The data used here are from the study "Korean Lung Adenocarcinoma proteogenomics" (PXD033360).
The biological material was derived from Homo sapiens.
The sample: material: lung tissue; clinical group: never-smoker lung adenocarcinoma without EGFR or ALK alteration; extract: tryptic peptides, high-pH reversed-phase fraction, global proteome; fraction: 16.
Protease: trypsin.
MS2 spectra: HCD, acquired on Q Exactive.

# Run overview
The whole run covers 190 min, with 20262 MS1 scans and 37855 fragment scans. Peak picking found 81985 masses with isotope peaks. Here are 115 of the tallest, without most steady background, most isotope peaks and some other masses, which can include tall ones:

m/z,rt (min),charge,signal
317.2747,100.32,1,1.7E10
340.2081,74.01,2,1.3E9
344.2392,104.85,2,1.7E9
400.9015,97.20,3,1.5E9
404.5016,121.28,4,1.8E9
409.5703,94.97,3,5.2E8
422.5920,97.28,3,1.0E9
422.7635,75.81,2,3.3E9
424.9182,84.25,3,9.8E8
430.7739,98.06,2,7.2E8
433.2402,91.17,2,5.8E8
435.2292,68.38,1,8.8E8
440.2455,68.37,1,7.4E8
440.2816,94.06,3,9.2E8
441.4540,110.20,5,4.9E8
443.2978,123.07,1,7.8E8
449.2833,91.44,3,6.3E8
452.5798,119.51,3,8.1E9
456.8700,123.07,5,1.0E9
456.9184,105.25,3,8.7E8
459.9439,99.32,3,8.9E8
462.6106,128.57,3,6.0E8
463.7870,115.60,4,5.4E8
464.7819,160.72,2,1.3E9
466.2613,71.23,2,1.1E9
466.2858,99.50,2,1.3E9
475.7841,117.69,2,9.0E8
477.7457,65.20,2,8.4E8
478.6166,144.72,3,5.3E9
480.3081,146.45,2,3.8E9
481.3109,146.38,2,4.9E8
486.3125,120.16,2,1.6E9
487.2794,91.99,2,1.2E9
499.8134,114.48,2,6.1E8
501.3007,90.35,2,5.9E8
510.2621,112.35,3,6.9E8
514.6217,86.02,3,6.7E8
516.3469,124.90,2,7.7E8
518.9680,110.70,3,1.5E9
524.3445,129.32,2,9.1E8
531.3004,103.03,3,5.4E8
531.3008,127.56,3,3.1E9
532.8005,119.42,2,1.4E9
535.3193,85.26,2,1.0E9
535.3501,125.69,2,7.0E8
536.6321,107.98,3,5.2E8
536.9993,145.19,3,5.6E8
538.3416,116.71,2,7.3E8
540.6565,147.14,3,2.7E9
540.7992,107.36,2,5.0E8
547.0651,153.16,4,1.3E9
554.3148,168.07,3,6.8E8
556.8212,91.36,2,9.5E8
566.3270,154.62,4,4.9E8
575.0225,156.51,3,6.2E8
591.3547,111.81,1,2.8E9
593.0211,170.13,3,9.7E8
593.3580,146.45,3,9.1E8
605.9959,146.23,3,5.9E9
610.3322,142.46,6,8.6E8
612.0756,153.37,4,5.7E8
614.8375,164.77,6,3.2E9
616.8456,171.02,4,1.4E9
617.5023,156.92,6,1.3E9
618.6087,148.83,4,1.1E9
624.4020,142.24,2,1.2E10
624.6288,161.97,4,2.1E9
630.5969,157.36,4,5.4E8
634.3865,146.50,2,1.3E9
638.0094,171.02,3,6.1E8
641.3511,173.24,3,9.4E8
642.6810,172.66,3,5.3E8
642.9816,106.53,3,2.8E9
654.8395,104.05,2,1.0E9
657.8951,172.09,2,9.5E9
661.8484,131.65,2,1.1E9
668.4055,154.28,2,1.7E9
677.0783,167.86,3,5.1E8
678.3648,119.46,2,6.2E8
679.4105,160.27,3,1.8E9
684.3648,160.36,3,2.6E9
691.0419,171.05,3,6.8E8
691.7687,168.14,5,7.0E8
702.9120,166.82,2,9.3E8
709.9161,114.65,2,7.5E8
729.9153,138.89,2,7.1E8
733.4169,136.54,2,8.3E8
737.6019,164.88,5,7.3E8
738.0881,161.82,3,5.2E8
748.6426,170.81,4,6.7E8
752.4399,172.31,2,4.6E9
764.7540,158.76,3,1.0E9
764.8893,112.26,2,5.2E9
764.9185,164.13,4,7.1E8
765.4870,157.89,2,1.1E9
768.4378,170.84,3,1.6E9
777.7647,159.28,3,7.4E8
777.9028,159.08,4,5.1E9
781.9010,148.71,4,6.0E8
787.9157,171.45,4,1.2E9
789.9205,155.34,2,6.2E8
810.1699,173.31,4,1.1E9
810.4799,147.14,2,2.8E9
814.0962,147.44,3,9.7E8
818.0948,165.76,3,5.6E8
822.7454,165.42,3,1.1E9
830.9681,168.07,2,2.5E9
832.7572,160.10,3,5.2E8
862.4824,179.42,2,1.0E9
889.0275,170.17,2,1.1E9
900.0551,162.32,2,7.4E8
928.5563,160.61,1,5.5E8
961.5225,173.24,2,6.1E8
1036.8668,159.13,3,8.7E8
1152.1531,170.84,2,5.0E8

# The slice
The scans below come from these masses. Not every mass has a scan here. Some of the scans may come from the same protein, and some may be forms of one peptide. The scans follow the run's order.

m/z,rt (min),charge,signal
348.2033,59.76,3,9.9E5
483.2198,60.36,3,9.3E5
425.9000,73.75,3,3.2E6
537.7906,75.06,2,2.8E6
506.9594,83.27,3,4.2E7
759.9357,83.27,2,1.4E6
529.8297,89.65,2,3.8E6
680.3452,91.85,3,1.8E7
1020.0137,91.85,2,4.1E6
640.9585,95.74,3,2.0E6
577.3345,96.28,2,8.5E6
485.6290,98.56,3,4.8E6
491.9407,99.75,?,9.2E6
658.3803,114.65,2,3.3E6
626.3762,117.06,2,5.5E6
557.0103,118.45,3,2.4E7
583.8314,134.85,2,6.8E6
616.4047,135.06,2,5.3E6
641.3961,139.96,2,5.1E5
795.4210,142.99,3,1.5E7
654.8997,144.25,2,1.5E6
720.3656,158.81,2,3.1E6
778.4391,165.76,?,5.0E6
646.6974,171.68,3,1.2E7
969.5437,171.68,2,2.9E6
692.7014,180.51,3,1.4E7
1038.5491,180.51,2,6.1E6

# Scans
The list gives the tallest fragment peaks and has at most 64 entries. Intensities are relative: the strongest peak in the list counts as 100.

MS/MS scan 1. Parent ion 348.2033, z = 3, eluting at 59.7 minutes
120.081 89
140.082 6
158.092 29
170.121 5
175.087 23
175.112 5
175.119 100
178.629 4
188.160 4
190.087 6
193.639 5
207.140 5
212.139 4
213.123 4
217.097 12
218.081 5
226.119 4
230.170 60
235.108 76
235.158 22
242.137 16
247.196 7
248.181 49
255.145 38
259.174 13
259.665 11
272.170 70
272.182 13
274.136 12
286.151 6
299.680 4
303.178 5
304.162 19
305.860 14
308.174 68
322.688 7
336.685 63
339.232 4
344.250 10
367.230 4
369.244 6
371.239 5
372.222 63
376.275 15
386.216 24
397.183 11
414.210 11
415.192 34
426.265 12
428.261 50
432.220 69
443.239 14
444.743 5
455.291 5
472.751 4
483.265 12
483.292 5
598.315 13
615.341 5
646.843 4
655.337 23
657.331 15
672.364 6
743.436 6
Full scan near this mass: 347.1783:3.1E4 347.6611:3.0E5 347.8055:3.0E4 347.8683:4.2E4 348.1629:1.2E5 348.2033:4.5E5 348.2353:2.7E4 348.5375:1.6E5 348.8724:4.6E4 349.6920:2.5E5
Putative peptide: (+229.16)-RGGDGVPR (99%)
Source protein: Late secretory pathway protein AVL9 homolog (AVL9, Q8NBF6)
Assignments: y1 = 175.12, y2 = 272.17, y3 = 371.24, y4 = 428.26, y7 = 657.33, b1(2+) = 193.64, b4 = 615.34, b4(2+) = 308.17, b5 = 672.36, b5(2+) = 336.69, b6(2+) = 386.22, y1-NH3 = 158.09, y2-NH3 = 255.15, b2-NH3 = 426.27, b3-NH3 = 483.29, b4-NH3 = 598.32, b5-NH3 = 655.34, cleaved tag = 230.17

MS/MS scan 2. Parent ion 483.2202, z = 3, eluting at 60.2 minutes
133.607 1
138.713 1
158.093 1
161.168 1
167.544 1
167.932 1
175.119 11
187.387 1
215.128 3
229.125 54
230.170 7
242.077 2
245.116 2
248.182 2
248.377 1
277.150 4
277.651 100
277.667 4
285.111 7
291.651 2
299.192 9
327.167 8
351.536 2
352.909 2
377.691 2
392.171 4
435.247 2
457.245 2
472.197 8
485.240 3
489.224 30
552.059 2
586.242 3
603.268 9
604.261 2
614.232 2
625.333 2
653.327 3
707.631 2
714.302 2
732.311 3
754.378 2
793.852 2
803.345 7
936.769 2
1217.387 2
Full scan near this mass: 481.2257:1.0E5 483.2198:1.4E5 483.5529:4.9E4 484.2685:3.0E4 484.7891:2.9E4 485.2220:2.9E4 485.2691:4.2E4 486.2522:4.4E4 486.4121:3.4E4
Putative peptide: not identified

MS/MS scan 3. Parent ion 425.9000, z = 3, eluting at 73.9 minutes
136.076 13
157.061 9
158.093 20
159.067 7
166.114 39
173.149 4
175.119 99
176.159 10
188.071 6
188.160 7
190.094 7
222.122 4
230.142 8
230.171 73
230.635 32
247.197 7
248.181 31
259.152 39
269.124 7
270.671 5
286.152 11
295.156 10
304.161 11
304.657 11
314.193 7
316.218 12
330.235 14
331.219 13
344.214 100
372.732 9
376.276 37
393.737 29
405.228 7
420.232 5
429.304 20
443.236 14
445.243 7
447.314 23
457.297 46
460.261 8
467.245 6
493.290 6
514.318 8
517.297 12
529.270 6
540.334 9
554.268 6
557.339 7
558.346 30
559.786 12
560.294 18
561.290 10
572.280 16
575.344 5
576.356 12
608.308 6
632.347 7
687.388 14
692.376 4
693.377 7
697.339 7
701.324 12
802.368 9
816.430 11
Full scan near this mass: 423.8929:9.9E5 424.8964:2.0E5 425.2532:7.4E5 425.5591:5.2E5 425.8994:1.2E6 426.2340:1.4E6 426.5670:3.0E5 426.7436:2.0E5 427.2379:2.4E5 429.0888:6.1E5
Putative peptide: (+229.16)-NLTEEERR (99%)
Source protein: Microfibrillar-associated protein 1 (MFAP1, P55081)
Assignments: y1 = 175.12, y2 = 331.22, y2(2+) = 166.11, y3 = 460.26, y3(2+) = 230.64, y4(2+) = 295.16, b1 = 344.21, b2 = 457.30, b3 = 558.35, b4 = 687.39, b5 = 816.43, y1-NH3 = 158.09, y2-NH3 = 314.19, y3-NH3 = 443.24, y3-NH3(2+) = 222.12, y4-NH3 = 572.28, y4-H2O(2+) = 286.15, y5-NH3 = 701.32, y6-NH3 = 802.37, b3-H2O = 540.33, a1 = 316.22, a2 = 429.30, cleaved tag = 230.17

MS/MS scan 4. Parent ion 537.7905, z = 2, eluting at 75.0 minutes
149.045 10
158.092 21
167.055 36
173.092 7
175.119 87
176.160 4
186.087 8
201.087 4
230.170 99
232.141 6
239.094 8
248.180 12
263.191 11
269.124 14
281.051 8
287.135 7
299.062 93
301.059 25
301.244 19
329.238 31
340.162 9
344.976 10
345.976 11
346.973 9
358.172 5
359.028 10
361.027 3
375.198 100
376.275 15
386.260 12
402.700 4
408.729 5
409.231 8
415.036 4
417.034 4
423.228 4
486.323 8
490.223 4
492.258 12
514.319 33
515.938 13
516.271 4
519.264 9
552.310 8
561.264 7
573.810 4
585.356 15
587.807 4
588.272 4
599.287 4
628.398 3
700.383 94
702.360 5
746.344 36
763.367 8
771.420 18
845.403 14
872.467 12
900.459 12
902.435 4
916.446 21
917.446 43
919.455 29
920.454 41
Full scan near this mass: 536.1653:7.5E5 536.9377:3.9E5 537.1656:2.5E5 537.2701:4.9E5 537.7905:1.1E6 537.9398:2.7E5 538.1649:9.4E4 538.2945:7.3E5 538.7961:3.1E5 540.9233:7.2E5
Putative peptide: (+229.16)-VGQADAER (99%)
Source protein: Kinesin-like protein KIF1B (KIF1B, O60333)
Assignments: y1 = 175.12, y3 = 375.20, y4 = 490.22, y5 = 561.26, y7 = 746.34, b1 = 329.24, b2 = 386.26, b3 = 514.32, b4 = 585.36, b5 = 700.38, b6 = 771.42, b7 = 900.46, y1-NH3 = 158.09, y2-NH3 = 287.14, y3-NH3 = 358.17, a1 = 301.24, a3 = 486.32, a7 = 872.47, internal-AE-CO = 173.09, internal-GQ = 186.09, internal-AE = 201.09, cleaved tag = 230.17

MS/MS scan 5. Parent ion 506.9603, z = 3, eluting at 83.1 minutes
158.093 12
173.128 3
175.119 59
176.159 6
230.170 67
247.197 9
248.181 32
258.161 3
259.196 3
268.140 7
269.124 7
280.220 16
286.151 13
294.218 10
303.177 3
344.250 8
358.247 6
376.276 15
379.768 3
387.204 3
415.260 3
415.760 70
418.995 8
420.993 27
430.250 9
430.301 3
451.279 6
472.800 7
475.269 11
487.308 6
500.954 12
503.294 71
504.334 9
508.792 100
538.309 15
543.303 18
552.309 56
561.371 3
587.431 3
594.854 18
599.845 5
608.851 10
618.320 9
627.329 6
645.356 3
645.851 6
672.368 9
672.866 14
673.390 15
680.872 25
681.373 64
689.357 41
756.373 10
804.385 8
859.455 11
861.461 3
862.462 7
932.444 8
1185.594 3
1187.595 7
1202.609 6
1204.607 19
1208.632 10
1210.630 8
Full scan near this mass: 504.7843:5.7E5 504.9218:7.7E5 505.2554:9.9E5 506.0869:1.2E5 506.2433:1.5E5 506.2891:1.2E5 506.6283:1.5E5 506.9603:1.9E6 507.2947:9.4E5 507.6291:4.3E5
Putative peptide: (+229.16)-K(+229.16)QDADSLQR (99%)
Source protein: Farnesyl pyrophosphate synthase (FDPS, P14324)
Assignments: y1 = 175.12, y2 = 303.18, y4 = 503.29, y5 = 618.32, y6 = 689.36, y7 = 804.39, y8 = 932.44, b1 = 587.43, b1(2+) = 294.22, b2(2+) = 358.25, b3(2+) = 415.76, b4(2+) = 451.28, b5(2+) = 508.79, b6(2+) = 552.31, b7(2+) = 608.85, y1-NH3 = 158.09, y2-NH3 = 286.15, b6-H2O(2+) = 543.30, b7-H2O(2+) = 599.85, p-H2O(3+) = 500.95, cleaved tag = 230.17

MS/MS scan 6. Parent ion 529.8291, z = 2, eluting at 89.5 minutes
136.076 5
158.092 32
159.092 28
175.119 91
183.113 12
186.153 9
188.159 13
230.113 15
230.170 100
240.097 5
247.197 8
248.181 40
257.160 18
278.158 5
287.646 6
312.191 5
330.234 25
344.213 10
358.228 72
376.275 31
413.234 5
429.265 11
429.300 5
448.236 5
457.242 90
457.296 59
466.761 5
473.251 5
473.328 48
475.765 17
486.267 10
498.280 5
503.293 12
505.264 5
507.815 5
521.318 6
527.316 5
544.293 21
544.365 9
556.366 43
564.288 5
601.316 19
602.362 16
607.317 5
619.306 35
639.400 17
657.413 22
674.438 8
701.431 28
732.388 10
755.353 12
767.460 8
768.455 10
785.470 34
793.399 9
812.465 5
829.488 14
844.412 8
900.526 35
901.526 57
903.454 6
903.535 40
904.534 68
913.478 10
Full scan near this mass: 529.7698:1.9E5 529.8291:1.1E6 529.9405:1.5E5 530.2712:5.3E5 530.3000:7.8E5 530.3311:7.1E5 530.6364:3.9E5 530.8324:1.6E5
Putative peptide: (+229.16)-QVVTQVR (99%)
Source protein: Cathepsin O (CTSO, P43234)
Assignments: y1 = 175.12, y4 = 503.29, y5 = 602.36, y6 = 701.43, b1 = 358.23, b2 = 457.30, b3 = 556.37, b4 = 657.41, b5 = 785.47, y1-NH3 = 158.09, y2-NH3 = 257.16, y4-NH3 = 486.27, b4-H2O = 639.40, b5-H2O = 767.46, a1 = 330.23, a2 = 429.30, p-NH3(2+) = 521.32, cleaved tag = 230.17

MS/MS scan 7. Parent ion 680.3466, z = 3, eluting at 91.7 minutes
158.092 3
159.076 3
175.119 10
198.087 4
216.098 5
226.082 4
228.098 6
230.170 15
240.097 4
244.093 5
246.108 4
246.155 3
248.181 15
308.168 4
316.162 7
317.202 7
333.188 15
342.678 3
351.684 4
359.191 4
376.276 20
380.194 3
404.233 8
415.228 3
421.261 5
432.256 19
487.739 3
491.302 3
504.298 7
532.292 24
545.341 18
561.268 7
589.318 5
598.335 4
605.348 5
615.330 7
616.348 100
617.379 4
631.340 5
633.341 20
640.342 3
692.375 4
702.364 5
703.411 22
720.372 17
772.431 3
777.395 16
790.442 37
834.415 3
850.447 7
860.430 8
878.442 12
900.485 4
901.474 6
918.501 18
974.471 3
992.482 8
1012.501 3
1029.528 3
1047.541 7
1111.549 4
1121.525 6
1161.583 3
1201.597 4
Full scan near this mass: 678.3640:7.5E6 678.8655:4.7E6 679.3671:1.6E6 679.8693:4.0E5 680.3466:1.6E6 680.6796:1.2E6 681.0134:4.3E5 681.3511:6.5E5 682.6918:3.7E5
Putative peptide: (+229.16)-SSQTSGTNEQSSAIVSAR (99%)
Source protein: General vesicular transport factor p115 (USO1, O60763)
Assignments: y1 = 175.12, y2 = 246.16, y3 = 333.19, y4 = 432.26, y5 = 545.34, y7 = 703.41, y8 = 790.44, y9 = 918.50, y10 = 1047.54, y11 = 1161.58, b1 = 317.20, b2 = 404.23, b3 = 532.29, b4 = 633.34, b5 = 720.37, b6 = 777.40, b7 = 878.44, b8 = 992.48, b9 = 1121.53, y1-NH3 = 158.09, y3-NH3 = 316.16, y4-NH3 = 415.23, y8-H2O = 772.43, y9-H2O = 900.49, y9-NH3 = 901.47, y10-H2O = 1029.53, b4-H2O = 615.33, b5-H2O = 702.36, b7-H2O = 860.43, b8-H2O = 974.47, a3 = 504.30, a4 = 605.35, a5 = 692.38, a7 = 850.45, internal-GT = 159.08, internal-SQ-H2O = 198.09, internal-SQ = 216.10, internal-NE-H2O = 226.08, internal-TSG-H2O = 228.10, internal-NE = 244.09, internal-TSG = 246.11, internal-SSAI = 359.19, cleaved tag = 230.17

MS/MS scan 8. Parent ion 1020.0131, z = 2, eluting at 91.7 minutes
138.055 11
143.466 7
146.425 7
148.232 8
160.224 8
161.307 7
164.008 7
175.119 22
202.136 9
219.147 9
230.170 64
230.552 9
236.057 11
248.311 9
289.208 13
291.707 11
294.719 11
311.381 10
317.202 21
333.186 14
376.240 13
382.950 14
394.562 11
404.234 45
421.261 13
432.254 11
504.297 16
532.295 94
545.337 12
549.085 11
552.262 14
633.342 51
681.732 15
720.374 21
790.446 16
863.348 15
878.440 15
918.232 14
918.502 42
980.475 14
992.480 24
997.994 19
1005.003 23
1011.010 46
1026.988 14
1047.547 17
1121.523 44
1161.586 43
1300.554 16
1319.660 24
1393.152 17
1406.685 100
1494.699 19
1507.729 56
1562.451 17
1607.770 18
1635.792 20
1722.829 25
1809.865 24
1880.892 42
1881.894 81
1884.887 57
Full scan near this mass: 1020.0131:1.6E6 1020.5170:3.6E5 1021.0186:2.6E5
Same neutral mass as scan 7, at another charge and at about the same time. Shared peaks include scan 7's y1, y3, y4, y5, y8, y9, y10 and y11.
Putative peptide: (+229.16)-SSQTSGTNEQSSAIVSAR (99%)
Source protein: General vesicular transport factor p115 (USO1, O60763)
Assignments: y1 = 175.12, y3 = 333.19, y4 = 432.25, y5 = 545.34, y8 = 790.45, y9 = 918.50, y10 = 1047.55, y11 = 1161.59, y13 = 1319.66, y14 = 1406.69, y15 = 1507.73, y16 = 1635.79, y17 = 1722.83, b1 = 317.20, b2 = 404.23, b3 = 532.30, b4 = 633.34, b5 = 720.37, b7 = 878.44, b8 = 992.48, b9 = 1121.52, b13 = 1494.70, b14 = 1607.77, a1 = 289.21, a2 = 376.24, a3 = 504.30, p-H2O(2+) = 1011.01, cleaved tag = 230.17

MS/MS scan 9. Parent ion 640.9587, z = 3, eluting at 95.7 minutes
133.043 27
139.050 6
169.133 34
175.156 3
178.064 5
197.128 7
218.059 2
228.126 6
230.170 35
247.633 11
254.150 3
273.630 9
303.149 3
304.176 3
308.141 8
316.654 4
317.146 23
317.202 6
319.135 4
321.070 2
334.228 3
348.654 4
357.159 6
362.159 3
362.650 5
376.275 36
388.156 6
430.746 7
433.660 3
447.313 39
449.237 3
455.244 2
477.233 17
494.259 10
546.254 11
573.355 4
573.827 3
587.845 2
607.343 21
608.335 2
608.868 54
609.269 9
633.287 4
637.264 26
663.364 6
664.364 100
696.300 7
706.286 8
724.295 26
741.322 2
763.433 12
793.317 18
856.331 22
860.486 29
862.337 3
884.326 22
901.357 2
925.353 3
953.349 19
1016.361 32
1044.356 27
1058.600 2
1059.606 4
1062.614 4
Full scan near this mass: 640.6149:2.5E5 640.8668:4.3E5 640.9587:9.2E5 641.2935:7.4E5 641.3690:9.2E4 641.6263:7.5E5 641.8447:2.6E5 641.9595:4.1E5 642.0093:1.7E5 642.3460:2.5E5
Putative peptide: no peptide assigned

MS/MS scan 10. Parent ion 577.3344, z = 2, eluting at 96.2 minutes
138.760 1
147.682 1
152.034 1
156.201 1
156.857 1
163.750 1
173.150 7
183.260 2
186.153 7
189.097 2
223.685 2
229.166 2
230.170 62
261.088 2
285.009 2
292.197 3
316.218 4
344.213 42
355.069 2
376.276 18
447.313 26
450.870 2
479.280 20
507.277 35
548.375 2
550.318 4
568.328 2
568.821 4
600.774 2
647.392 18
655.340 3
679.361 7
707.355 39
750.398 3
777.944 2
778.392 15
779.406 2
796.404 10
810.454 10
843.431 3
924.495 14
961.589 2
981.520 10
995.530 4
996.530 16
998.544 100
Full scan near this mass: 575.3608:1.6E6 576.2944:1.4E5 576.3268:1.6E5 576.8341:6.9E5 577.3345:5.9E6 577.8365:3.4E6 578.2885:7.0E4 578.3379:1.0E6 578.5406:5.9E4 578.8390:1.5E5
Putative peptide: no peptide assigned

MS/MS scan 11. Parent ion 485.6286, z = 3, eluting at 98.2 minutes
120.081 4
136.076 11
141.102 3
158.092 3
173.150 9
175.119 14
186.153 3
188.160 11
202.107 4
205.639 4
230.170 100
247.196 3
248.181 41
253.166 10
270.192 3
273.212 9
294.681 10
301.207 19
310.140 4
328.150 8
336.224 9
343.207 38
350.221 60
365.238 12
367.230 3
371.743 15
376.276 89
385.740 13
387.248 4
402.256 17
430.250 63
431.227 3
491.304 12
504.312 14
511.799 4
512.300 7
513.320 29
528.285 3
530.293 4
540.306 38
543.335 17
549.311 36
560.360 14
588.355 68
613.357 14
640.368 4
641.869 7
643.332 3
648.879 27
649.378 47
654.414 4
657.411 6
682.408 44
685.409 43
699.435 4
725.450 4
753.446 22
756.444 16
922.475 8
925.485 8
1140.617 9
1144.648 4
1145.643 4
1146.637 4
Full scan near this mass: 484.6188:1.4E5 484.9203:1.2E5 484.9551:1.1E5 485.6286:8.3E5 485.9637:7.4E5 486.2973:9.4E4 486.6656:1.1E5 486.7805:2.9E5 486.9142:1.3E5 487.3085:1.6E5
Putative peptide: (+229.16)-AELRAPPDK(+229.16) (99%)
Source protein: Prenylcysteine oxidase 1 (PCYOX1, Q9UHG3)
Assignments: y1 = 376.28, y2 = 491.30, y3 = 588.36, y3(2+) = 294.68, y4 = 685.41, y4(2+) = 343.21, y5 = 756.44, y7(2+) = 513.32, b1 = 301.21, b2 = 430.25, b3 = 543.34, b4 = 699.44, b4(2+) = 350.22, b5(2+) = 385.74, b8(2+) = 540.31, y7-H2O(2+) = 504.31, b4-NH3 = 682.41, b5-NH3 = 753.45, a1 = 273.21, a2 = 402.26, internal-LR = 270.19, internal-PPD = 310.14, cleaved tag = 230.17

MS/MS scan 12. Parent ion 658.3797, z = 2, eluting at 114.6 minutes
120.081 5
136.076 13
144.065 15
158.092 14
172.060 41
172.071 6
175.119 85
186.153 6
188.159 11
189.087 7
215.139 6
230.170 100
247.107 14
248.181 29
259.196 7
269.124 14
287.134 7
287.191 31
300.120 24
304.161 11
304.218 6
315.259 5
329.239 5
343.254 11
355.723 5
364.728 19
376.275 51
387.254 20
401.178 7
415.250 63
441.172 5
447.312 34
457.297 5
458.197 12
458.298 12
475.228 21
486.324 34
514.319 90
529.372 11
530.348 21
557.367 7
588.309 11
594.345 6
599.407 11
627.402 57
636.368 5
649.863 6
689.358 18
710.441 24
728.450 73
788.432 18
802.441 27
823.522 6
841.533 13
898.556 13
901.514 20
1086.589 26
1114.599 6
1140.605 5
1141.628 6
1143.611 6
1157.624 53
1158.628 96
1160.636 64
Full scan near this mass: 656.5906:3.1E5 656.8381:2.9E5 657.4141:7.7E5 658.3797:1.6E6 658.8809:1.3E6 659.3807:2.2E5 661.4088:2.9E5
Putative peptide: no peptide assigned

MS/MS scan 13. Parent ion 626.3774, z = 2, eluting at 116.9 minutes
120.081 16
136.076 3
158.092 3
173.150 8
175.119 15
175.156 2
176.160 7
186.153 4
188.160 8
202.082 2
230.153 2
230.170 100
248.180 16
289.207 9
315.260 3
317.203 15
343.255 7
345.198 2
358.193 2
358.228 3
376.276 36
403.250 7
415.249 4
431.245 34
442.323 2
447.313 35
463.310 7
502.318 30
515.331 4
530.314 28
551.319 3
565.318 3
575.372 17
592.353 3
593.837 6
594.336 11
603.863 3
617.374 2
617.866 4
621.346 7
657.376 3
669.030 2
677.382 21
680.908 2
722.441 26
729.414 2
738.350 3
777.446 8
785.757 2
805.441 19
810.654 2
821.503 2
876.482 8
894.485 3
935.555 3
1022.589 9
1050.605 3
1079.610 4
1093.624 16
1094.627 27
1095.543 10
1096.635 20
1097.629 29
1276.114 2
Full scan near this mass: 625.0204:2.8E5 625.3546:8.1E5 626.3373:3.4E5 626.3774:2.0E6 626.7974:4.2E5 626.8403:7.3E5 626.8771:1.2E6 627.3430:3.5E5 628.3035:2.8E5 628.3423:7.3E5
Putative peptide: (+229.16)-SNVFQAK(+229.16) (99%)
Source protein: DDB1- and CUL4-associated factor 8 (DCAF8, Q5TAQ9)
Assignments: y1 = 376.28, y2 = 447.31, y3 = 575.37, y4 = 722.44, y5 = 821.50, y6 = 935.56, b1 = 317.20, b2 = 431.25, b3 = 530.31, b4 = 677.38, b5 = 805.44, b6 = 876.48, a1 = 289.21, a2 = 403.25, a3 = 502.32, a5 = 777.45, p-H2O(2+) = 617.37, p-NH3(2+) = 617.87, Imm-F = 120.08, cleaved tag = 230.17

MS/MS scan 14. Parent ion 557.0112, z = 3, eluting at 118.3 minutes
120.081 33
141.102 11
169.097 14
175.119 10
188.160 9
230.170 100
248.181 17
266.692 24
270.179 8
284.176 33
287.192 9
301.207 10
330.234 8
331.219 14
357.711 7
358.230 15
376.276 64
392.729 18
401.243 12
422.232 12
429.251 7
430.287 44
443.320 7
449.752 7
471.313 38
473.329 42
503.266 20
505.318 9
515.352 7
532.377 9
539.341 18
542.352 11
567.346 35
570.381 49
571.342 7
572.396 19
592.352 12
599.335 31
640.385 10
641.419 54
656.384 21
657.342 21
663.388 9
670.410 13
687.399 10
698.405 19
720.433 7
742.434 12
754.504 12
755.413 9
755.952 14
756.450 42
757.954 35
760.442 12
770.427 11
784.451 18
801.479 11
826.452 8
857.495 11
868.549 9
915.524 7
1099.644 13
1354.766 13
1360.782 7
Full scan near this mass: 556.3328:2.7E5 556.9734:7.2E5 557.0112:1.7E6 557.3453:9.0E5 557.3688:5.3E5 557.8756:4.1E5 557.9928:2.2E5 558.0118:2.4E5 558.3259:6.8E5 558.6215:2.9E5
Putative peptide: (+229.16)-GALVAINPGDRK(+229.16) (99%)
Source protein: Thiopurine S-methyltransferase (TPMT, P51580)
Assignments: y1 = 376.28, y2 = 532.38, y2(2+) = 266.69, y5 = 801.48, y5(2+) = 401.24, y6 = 915.52, y8 = 1099.64, b1 = 287.19, b2 = 358.23, b3 = 471.31, b4 = 570.38, b5 = 641.42, b6 = 754.50, b7 = 868.55, y2-NH3 = 515.35, y4-NH3 = 687.40, y5-NH3 = 784.45, y5-NH3(2+) = 392.73, y6-NH3(2+) = 449.75, a2 = 330.23, a3 = 443.32, cleaved tag = 230.17

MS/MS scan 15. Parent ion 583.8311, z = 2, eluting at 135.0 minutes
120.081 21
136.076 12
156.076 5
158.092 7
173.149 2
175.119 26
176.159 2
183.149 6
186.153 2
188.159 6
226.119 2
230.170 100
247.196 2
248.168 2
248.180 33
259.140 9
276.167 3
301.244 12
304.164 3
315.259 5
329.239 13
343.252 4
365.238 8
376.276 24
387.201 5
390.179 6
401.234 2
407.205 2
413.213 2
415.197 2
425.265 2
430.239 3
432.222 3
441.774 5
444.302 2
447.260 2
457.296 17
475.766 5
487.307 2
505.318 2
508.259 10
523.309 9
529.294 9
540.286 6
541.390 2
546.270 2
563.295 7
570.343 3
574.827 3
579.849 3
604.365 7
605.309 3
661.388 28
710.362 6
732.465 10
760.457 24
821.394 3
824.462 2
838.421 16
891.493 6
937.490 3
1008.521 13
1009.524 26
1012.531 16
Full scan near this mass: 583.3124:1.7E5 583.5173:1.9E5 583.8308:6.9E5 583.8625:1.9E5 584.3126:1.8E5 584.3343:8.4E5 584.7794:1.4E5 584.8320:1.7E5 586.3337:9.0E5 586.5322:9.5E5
Putative peptide: (+229.16)-VQFGVMTR (99%)
Source protein: Hepatocyte growth factor-regulated tyrosine kinase substrate (HGS, O14964)
Assignments: y1 = 175.12, y2 = 276.17, y3 = 407.21, y5 = 563.30, y6 = 710.36, y7 = 838.42, b1 = 329.24, b2 = 457.30, b3 = 604.37, b4 = 661.39, b5 = 760.46, b6 = 891.49, y1-NH3 = 158.09, y2-NH3 = 259.14, y3-NH3 = 390.18, y5-NH3 = 546.27, y7-NH3 = 821.39, a1 = 301.24, p-H2O(2+) = 574.83, internal-FGV = 304.16, internal-QFGV = 432.22, Imm-F = 120.08, cleaved tag = 230.17

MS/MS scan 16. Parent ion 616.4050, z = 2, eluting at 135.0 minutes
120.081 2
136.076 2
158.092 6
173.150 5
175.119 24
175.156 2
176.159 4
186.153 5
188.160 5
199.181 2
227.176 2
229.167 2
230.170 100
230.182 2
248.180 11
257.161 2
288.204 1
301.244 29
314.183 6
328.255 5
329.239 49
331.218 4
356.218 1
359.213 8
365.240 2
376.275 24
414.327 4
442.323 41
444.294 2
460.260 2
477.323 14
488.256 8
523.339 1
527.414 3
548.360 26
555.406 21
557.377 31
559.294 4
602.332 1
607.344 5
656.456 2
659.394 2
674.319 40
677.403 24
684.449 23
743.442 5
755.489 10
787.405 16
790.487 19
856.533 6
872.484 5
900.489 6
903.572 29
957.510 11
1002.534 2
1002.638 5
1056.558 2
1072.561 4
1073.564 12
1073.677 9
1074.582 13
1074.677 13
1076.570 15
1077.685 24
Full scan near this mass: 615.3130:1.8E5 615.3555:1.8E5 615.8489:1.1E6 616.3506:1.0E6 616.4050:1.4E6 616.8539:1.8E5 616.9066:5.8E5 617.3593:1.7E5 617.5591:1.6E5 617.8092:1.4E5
Putative peptide: (+229.16)-VLIEATK(+229.16) (99%)
Source protein: Armadillo repeat-containing protein 6 (ARMC6, Q6NXE6)
Assignments: y1 = 376.28, y2 = 477.32, y3 = 548.36, y4 = 677.40, y5 = 790.49, y6 = 903.57, b1 = 329.24, b2 = 442.32, b3 = 555.41, b4 = 684.45, b5 = 755.49, b6 = 856.53, y4-H2O = 659.39, a1 = 301.24, a2 = 414.33, a3 = 527.41, a4 = 656.46, internal-LI-CO = 199.18, internal-LI = 227.18, internal-LIE = 356.22, cleaved tag = 230.17
Probably co-isolated: (+229.16)-EEADLLGVR, 2+, precursor 615.85. Ions: y1 = 175.12, y4 = 444.29, b2 = 488.26, y5 = 557.38, b3 = 559.29, b4 = 674.32, y7 = 743.44, b5 = 787.41, y8 = 872.48, b6 = 900.49, b7 = 957.51

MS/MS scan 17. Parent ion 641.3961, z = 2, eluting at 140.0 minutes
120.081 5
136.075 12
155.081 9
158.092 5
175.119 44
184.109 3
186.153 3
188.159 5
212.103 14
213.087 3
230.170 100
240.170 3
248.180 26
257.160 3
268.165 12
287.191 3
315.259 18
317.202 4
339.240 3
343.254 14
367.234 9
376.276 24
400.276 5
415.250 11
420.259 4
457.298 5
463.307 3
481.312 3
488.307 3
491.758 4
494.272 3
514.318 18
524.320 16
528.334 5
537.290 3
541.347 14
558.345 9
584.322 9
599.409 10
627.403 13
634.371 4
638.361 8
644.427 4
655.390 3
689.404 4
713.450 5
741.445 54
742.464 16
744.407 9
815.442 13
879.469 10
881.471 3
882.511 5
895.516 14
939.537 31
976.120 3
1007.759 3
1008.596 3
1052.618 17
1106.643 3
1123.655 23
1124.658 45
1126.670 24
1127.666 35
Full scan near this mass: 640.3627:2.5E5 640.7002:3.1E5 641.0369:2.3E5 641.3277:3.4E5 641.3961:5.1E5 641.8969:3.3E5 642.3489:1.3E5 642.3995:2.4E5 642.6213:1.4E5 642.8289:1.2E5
Putative peptide: (+229.16)-LGGGLNPGLVR (99%)
Source protein: WD repeat-containing protein 81 (WDR81, Q562E7)
Assignments: y1 = 175.12, y5 = 541.35, y6 = 655.39, y9 = 882.51, y10 = 939.54, b1 = 343.25, b2 = 400.28, b3 = 457.30, b4 = 514.32, b5 = 627.40, b6 = 741.45, b8 = 895.52, b9 = 1008.60, y1-NH3 = 158.09, y2-NH3 = 257.16, y5-NH3 = 524.32, y6-NH3 = 638.36, a1 = 315.26, a5 = 599.41, a6 = 713.45, internal-PGL = 268.17, internal-PGLV = 367.23, cleaved tag = 230.17

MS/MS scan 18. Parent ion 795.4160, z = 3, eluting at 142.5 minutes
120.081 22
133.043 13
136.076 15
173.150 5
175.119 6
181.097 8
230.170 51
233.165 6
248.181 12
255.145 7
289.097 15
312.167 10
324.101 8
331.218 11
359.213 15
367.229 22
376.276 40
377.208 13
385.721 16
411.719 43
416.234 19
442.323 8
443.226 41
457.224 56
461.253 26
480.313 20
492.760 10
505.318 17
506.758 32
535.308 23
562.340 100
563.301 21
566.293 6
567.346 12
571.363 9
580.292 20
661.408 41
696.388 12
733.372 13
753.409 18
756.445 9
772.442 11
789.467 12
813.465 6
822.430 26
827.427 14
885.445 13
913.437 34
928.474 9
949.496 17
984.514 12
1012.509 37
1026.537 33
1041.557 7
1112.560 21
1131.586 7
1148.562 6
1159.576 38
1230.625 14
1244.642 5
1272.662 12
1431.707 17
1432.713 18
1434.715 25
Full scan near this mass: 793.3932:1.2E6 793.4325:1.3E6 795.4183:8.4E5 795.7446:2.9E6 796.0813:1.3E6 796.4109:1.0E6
Putative peptide: (+229.16)-HISEGC(+57.02)VFIYC(+57.02)QVGEK(+229.16) (90%)
Assignments: y1 = 376.28, y2 = 505.32, y3 = 562.34, y4 = 661.41, y5 = 789.47, y6 = 949.50, y7 = 1112.56, b1 = 367.23, b2 = 480.31, b3 = 567.35, b4 = 696.39, b5 = 753.41, b5(2+) = 377.21, b6 = 913.44, b6(2+) = 457.22, b7 = 1012.51, b7(2+) = 506.76, b8 = 1159.58, b8(2+) = 580.29, b9 = 1272.66, y5-NH3 = 772.44, a6 = 885.45, a7 = 984.51, a8 = 1131.59, internal-C(+57.02)Q = 289.10, internal-YC(+57.02) = 324.10, Imm-F = 120.08, Imm-C(cam) = 133.04, Imm-Y = 136.08, cleaved tag = 230.17

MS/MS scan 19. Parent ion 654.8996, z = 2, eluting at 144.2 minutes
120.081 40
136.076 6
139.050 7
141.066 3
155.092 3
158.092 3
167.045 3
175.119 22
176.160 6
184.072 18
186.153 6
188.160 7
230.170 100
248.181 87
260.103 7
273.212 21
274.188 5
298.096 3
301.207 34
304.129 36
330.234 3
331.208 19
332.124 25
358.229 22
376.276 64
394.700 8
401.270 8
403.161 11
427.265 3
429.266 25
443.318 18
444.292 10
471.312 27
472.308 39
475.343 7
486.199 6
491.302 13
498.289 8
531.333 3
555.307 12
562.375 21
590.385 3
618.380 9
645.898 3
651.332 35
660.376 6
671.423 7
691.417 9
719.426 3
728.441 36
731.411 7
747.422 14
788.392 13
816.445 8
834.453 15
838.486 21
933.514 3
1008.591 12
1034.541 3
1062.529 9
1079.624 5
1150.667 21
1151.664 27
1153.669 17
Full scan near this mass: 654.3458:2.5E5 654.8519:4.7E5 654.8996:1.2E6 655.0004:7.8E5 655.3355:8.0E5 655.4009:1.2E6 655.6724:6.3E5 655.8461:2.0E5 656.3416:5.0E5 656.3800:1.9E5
Putative peptide: (+229.16)-AGIFQ(+0.98)SVK(+229.16) (99%)
Source protein: Cytochrome c oxidase subunit 6C (COX6C, P09669)
Assignments: y1 = 376.28, y2 = 475.34, y3 = 562.38, y4 = 691.42, y5 = 838.49, y7 = 1008.59, b1 = 301.21, b2 = 358.23, b3 = 471.31, b4 = 618.38, b5 = 747.42, b6 = 834.45, b6-H2O = 816.45, a1 = 273.21, a2 = 330.23, a3 = 443.32, a4 = 590.39, a5 = 719.43, p-H2O(2+) = 645.90, Imm-F = 120.08, cleaved tag = 230.17

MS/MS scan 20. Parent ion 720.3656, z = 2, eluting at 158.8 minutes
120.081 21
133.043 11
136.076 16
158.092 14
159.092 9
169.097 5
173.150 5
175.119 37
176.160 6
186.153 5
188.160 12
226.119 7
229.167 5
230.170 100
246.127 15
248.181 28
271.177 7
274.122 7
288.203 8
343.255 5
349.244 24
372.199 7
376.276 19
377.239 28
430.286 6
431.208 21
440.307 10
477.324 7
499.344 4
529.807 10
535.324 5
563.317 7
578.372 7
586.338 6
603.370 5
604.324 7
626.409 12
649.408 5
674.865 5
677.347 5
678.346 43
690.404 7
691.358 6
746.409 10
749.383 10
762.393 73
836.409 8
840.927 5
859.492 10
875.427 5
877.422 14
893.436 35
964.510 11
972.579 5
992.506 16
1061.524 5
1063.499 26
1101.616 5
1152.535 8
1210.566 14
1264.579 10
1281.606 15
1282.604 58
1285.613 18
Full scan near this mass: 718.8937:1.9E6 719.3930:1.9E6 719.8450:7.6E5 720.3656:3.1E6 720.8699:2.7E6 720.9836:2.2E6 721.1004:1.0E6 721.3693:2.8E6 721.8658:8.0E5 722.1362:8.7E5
Putative peptide: (+229.16)-FWDASGVC(+57.02)LR (99%)
Source protein: LLGL scribble cell polarity complex component 2 (LLGL2, Q6P1M3)
Assignments: y1 = 175.12, y2 = 288.20, y5 = 604.32, y6 = 691.36, y7 = 762.39, y8 = 877.42, y9 = 1063.50, b1 = 377.24, b2 = 563.32, b3 = 678.35, b4 = 749.38, b5 = 836.41, b6 = 893.44, b7 = 992.51, b8 = 1152.54, y1-NH3 = 158.09, y2-NH3 = 271.18, y3-NH3 = 431.21, b6-H2O = 875.43, a1 = 349.24, a2 = 535.32, a7 = 964.51, internal-C(+57.02)L-CO = 246.13, internal-C(+57.02)L = 274.12, Imm-F = 120.08, Imm-C(cam) = 133.04, Imm-W = 159.09, cleaved tag = 230.17

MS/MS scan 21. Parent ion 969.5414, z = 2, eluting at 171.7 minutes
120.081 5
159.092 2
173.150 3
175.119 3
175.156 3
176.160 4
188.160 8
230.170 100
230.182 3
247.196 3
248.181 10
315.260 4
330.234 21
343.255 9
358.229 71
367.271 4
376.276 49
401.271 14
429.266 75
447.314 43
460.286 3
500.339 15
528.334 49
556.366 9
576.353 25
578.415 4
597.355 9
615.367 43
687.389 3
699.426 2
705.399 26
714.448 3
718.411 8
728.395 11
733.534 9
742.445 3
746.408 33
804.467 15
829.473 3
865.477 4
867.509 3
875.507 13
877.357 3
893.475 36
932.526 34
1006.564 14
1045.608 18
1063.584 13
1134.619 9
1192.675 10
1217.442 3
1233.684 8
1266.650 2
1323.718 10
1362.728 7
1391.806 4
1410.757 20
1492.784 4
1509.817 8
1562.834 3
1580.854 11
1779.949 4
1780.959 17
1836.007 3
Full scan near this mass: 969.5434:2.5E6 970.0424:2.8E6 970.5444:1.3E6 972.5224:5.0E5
Putative peptide: (+229.16)-QAVSMFLGAVEEAK(+229.16) (99%)
Source protein: Alpha-aminoadipic semialdehyde dehydrogenase (ALDH7A1, P49419)
Assignments: y1 = 376.28, y2 = 447.31, y3 = 576.35, y4 = 705.40, y5 = 804.47, y6 = 875.51, y7 = 932.53, y8 = 1045.61, y9 = 1192.68, y10 = 1323.72, y11 = 1410.76, y12 = 1509.82, y13 = 1580.85, b1 = 358.23, b2 = 429.27, b3 = 528.33, b4 = 615.37, b5 = 746.41, b6 = 893.48, b7 = 1006.56, b8 = 1063.58, b9 = 1134.62, b10 = 1233.68, b11 = 1362.73, y4-H2O = 687.39, y12-NH3 = 1492.78, b4-H2O = 597.36, b5-H2O = 728.40, a1 = 330.23, a2 = 401.27, a3 = 500.34, a5 = 718.41, a6 = 865.48, Imm-F = 120.08, cleaved tag = 230.17

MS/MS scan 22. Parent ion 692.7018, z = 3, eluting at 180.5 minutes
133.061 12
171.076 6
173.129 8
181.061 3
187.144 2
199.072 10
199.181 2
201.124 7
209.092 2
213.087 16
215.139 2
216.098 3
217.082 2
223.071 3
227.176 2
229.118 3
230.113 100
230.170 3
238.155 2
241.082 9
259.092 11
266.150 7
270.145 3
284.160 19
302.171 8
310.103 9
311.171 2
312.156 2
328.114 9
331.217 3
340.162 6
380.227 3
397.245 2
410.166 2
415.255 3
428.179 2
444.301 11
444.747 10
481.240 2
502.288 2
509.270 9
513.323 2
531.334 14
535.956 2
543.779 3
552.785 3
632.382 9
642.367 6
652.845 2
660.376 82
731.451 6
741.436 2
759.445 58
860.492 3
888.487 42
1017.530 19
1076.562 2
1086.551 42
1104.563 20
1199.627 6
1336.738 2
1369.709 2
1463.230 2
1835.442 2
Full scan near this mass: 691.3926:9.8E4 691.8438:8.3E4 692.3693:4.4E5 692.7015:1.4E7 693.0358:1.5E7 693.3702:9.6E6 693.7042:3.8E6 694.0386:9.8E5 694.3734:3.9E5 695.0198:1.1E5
Putative peptide: (+229.16)-TLSEVEESISTLISQPN (99%)
Source protein: COMM domain-containing protein 1 (COMMD1, Q8N668)
Assignments: y1 = 133.06, y2 = 230.11, b1 = 331.22, b2 = 444.30, b3 = 531.33, b4 = 660.38, b5 = 759.45, b6 = 888.49, b7 = 1017.53, b8 = 1104.56, y2-NH3 = 213.09, y3-H2O = 340.16, y4-NH3 = 428.18, b3-H2O = 513.32, b4-H2O = 642.37, b5-H2O = 741.44, b8-H2O = 1086.55, b9-H2O = 1199.63, a4 = 632.38, a5 = 731.45, a6 = 860.49, a8 = 1076.56, internal-LS-CO = 173.13, internal-TL-CO = 187.14, internal-SE-H2O = 199.07, internal-LI-CO = 199.18, internal-LS = 201.12, internal-TL = 215.14, internal-SQ = 216.10, internal-SE = 217.08, internal-LI = 227.18, internal-EV = 229.12, internal-EE-H2O = 241.08, internal-EE = 259.09, internal-IST-H2O = 284.16, internal-IST = 302.17, internal-ISTL = 415.26, cleaved tag = 230.17

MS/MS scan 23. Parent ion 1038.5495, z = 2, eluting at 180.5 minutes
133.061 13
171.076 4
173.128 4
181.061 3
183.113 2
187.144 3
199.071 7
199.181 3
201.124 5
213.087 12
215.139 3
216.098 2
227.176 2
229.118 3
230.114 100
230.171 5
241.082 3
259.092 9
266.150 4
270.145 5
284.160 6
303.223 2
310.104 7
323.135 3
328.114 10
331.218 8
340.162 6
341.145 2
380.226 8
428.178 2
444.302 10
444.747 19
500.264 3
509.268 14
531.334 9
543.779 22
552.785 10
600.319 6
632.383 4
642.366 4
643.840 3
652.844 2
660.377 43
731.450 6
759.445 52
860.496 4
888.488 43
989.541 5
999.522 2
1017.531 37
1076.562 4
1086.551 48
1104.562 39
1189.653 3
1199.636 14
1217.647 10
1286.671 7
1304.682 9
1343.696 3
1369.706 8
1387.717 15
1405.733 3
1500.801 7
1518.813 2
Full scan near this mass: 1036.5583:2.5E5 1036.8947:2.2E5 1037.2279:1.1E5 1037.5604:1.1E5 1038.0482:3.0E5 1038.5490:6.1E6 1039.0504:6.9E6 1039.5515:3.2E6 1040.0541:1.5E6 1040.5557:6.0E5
The same neutral mass as scan 22, in a different charge state and at about the same time. Shared peaks include scan 22's b3, b4, b5, b6, b7, b8, y1 and y2.
Putative peptide: (+229.16)-TLSEVEESISTLISQPN (99%)
Source protein: COMM domain-containing protein 1 (COMMD1, Q8N668)
Assignments: y1 = 133.06, y2 = 230.11, b1 = 331.22, b2 = 444.30, b3 = 531.33, b4 = 660.38, b5 = 759.45, b6 = 888.49, b7 = 1017.53, b8 = 1104.56, b9 = 1217.65, b10 = 1304.68, b11 = 1405.73, b12 = 1518.81, y2-NH3 = 213.09, y3-H2O = 340.16, y3-NH3 = 341.15, y4-NH3 = 428.18, b4-H2O = 642.37, b7-H2O = 999.52, b8-H2O = 1086.55, b9-H2O = 1199.64, b10-H2O = 1286.67, b11-H2O = 1387.72, b12-H2O = 1500.80, a1 = 303.22, a4 = 632.38, a5 = 731.45, a6 = 860.50, a7 = 989.54, a8 = 1076.56, a9 = 1189.65, internal-LS-CO = 173.13, internal-LS-H2O = 183.11, internal-TL-CO = 187.14, internal-LI-CO = 199.18, internal-LS = 201.12, internal-TL = 215.14, internal-SQ = 216.10, internal-LI = 227.18, internal-EV = 229.12, internal-EE-H2O = 241.08, internal-EE = 259.09, cleaved tag = 230.17

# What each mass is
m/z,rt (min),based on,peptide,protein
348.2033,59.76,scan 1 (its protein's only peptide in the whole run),(+229.16)-RGGDGVPR,AVL9 (rests on one peptide)
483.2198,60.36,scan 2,unknown,-
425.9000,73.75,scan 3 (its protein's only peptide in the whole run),(+229.16)-NLTEEERR,MFAP1 (rests on one peptide)
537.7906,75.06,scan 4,(+229.16)-VGQADAER,KIF1B
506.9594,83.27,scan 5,(+229.16)-K(+229.16)QDADSLQR,FDPS
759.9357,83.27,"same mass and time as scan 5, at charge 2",(+229.16)-K(+229.16)QDADSLQR,FDPS
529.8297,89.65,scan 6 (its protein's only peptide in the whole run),(+229.16)-QVVTQVR,CTSO (rests on one peptide)
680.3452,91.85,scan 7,(+229.16)-SSQTSGTNEQSSAIVSAR,USO1
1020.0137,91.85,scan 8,(+229.16)-SSQTSGTNEQSSAIVSAR,USO1
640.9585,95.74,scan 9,unknown,-
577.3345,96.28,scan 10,unknown,-
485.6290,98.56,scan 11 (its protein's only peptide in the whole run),(+229.16)-AELRAPPDK(+229.16),PCYOX1 (rests on one peptide)
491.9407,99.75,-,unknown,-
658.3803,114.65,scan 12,unknown,-
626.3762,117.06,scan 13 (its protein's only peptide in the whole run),(+229.16)-SNVFQAK(+229.16),DCAF8 (rests on one peptide)
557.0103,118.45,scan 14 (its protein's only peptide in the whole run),(+229.16)-GALVAINPGDRK(+229.16),TPMT (rests on one peptide)
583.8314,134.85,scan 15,(+229.16)-VQFGVMTR,HGS
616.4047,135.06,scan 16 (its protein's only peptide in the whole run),(+229.16)-VLIEATK(+229.16),ARMC6 (rests on one peptide)
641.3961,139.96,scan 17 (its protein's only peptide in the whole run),(+229.16)-LGGGLNPGLVR,WDR81 (rests on one peptide)
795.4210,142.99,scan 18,(+229.16)-HISEGC(+57.02)VFIYC(+57.02)QVGEK(+229.16),-
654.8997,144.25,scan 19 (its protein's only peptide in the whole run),(+229.16)-AGIFQ(+0.98)SVK(+229.16),COX6C (rests on one peptide)
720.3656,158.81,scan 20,(+229.16)-FWDASGVC(+57.02)LR,LLGL2
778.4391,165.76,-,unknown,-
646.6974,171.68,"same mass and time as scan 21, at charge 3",(+229.16)-QAVSMFLGAVEEAK(+229.16),ALDH7A1
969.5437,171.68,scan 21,(+229.16)-QAVSMFLGAVEEAK(+229.16),ALDH7A1
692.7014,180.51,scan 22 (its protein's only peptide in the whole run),(+229.16)-TLSEVEESISTLISQPN,COMMD1 (rests on one peptide)
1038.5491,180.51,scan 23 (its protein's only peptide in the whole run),(+229.16)-TLSEVEESISTLISQPN,COMMD1 (rests on one peptide)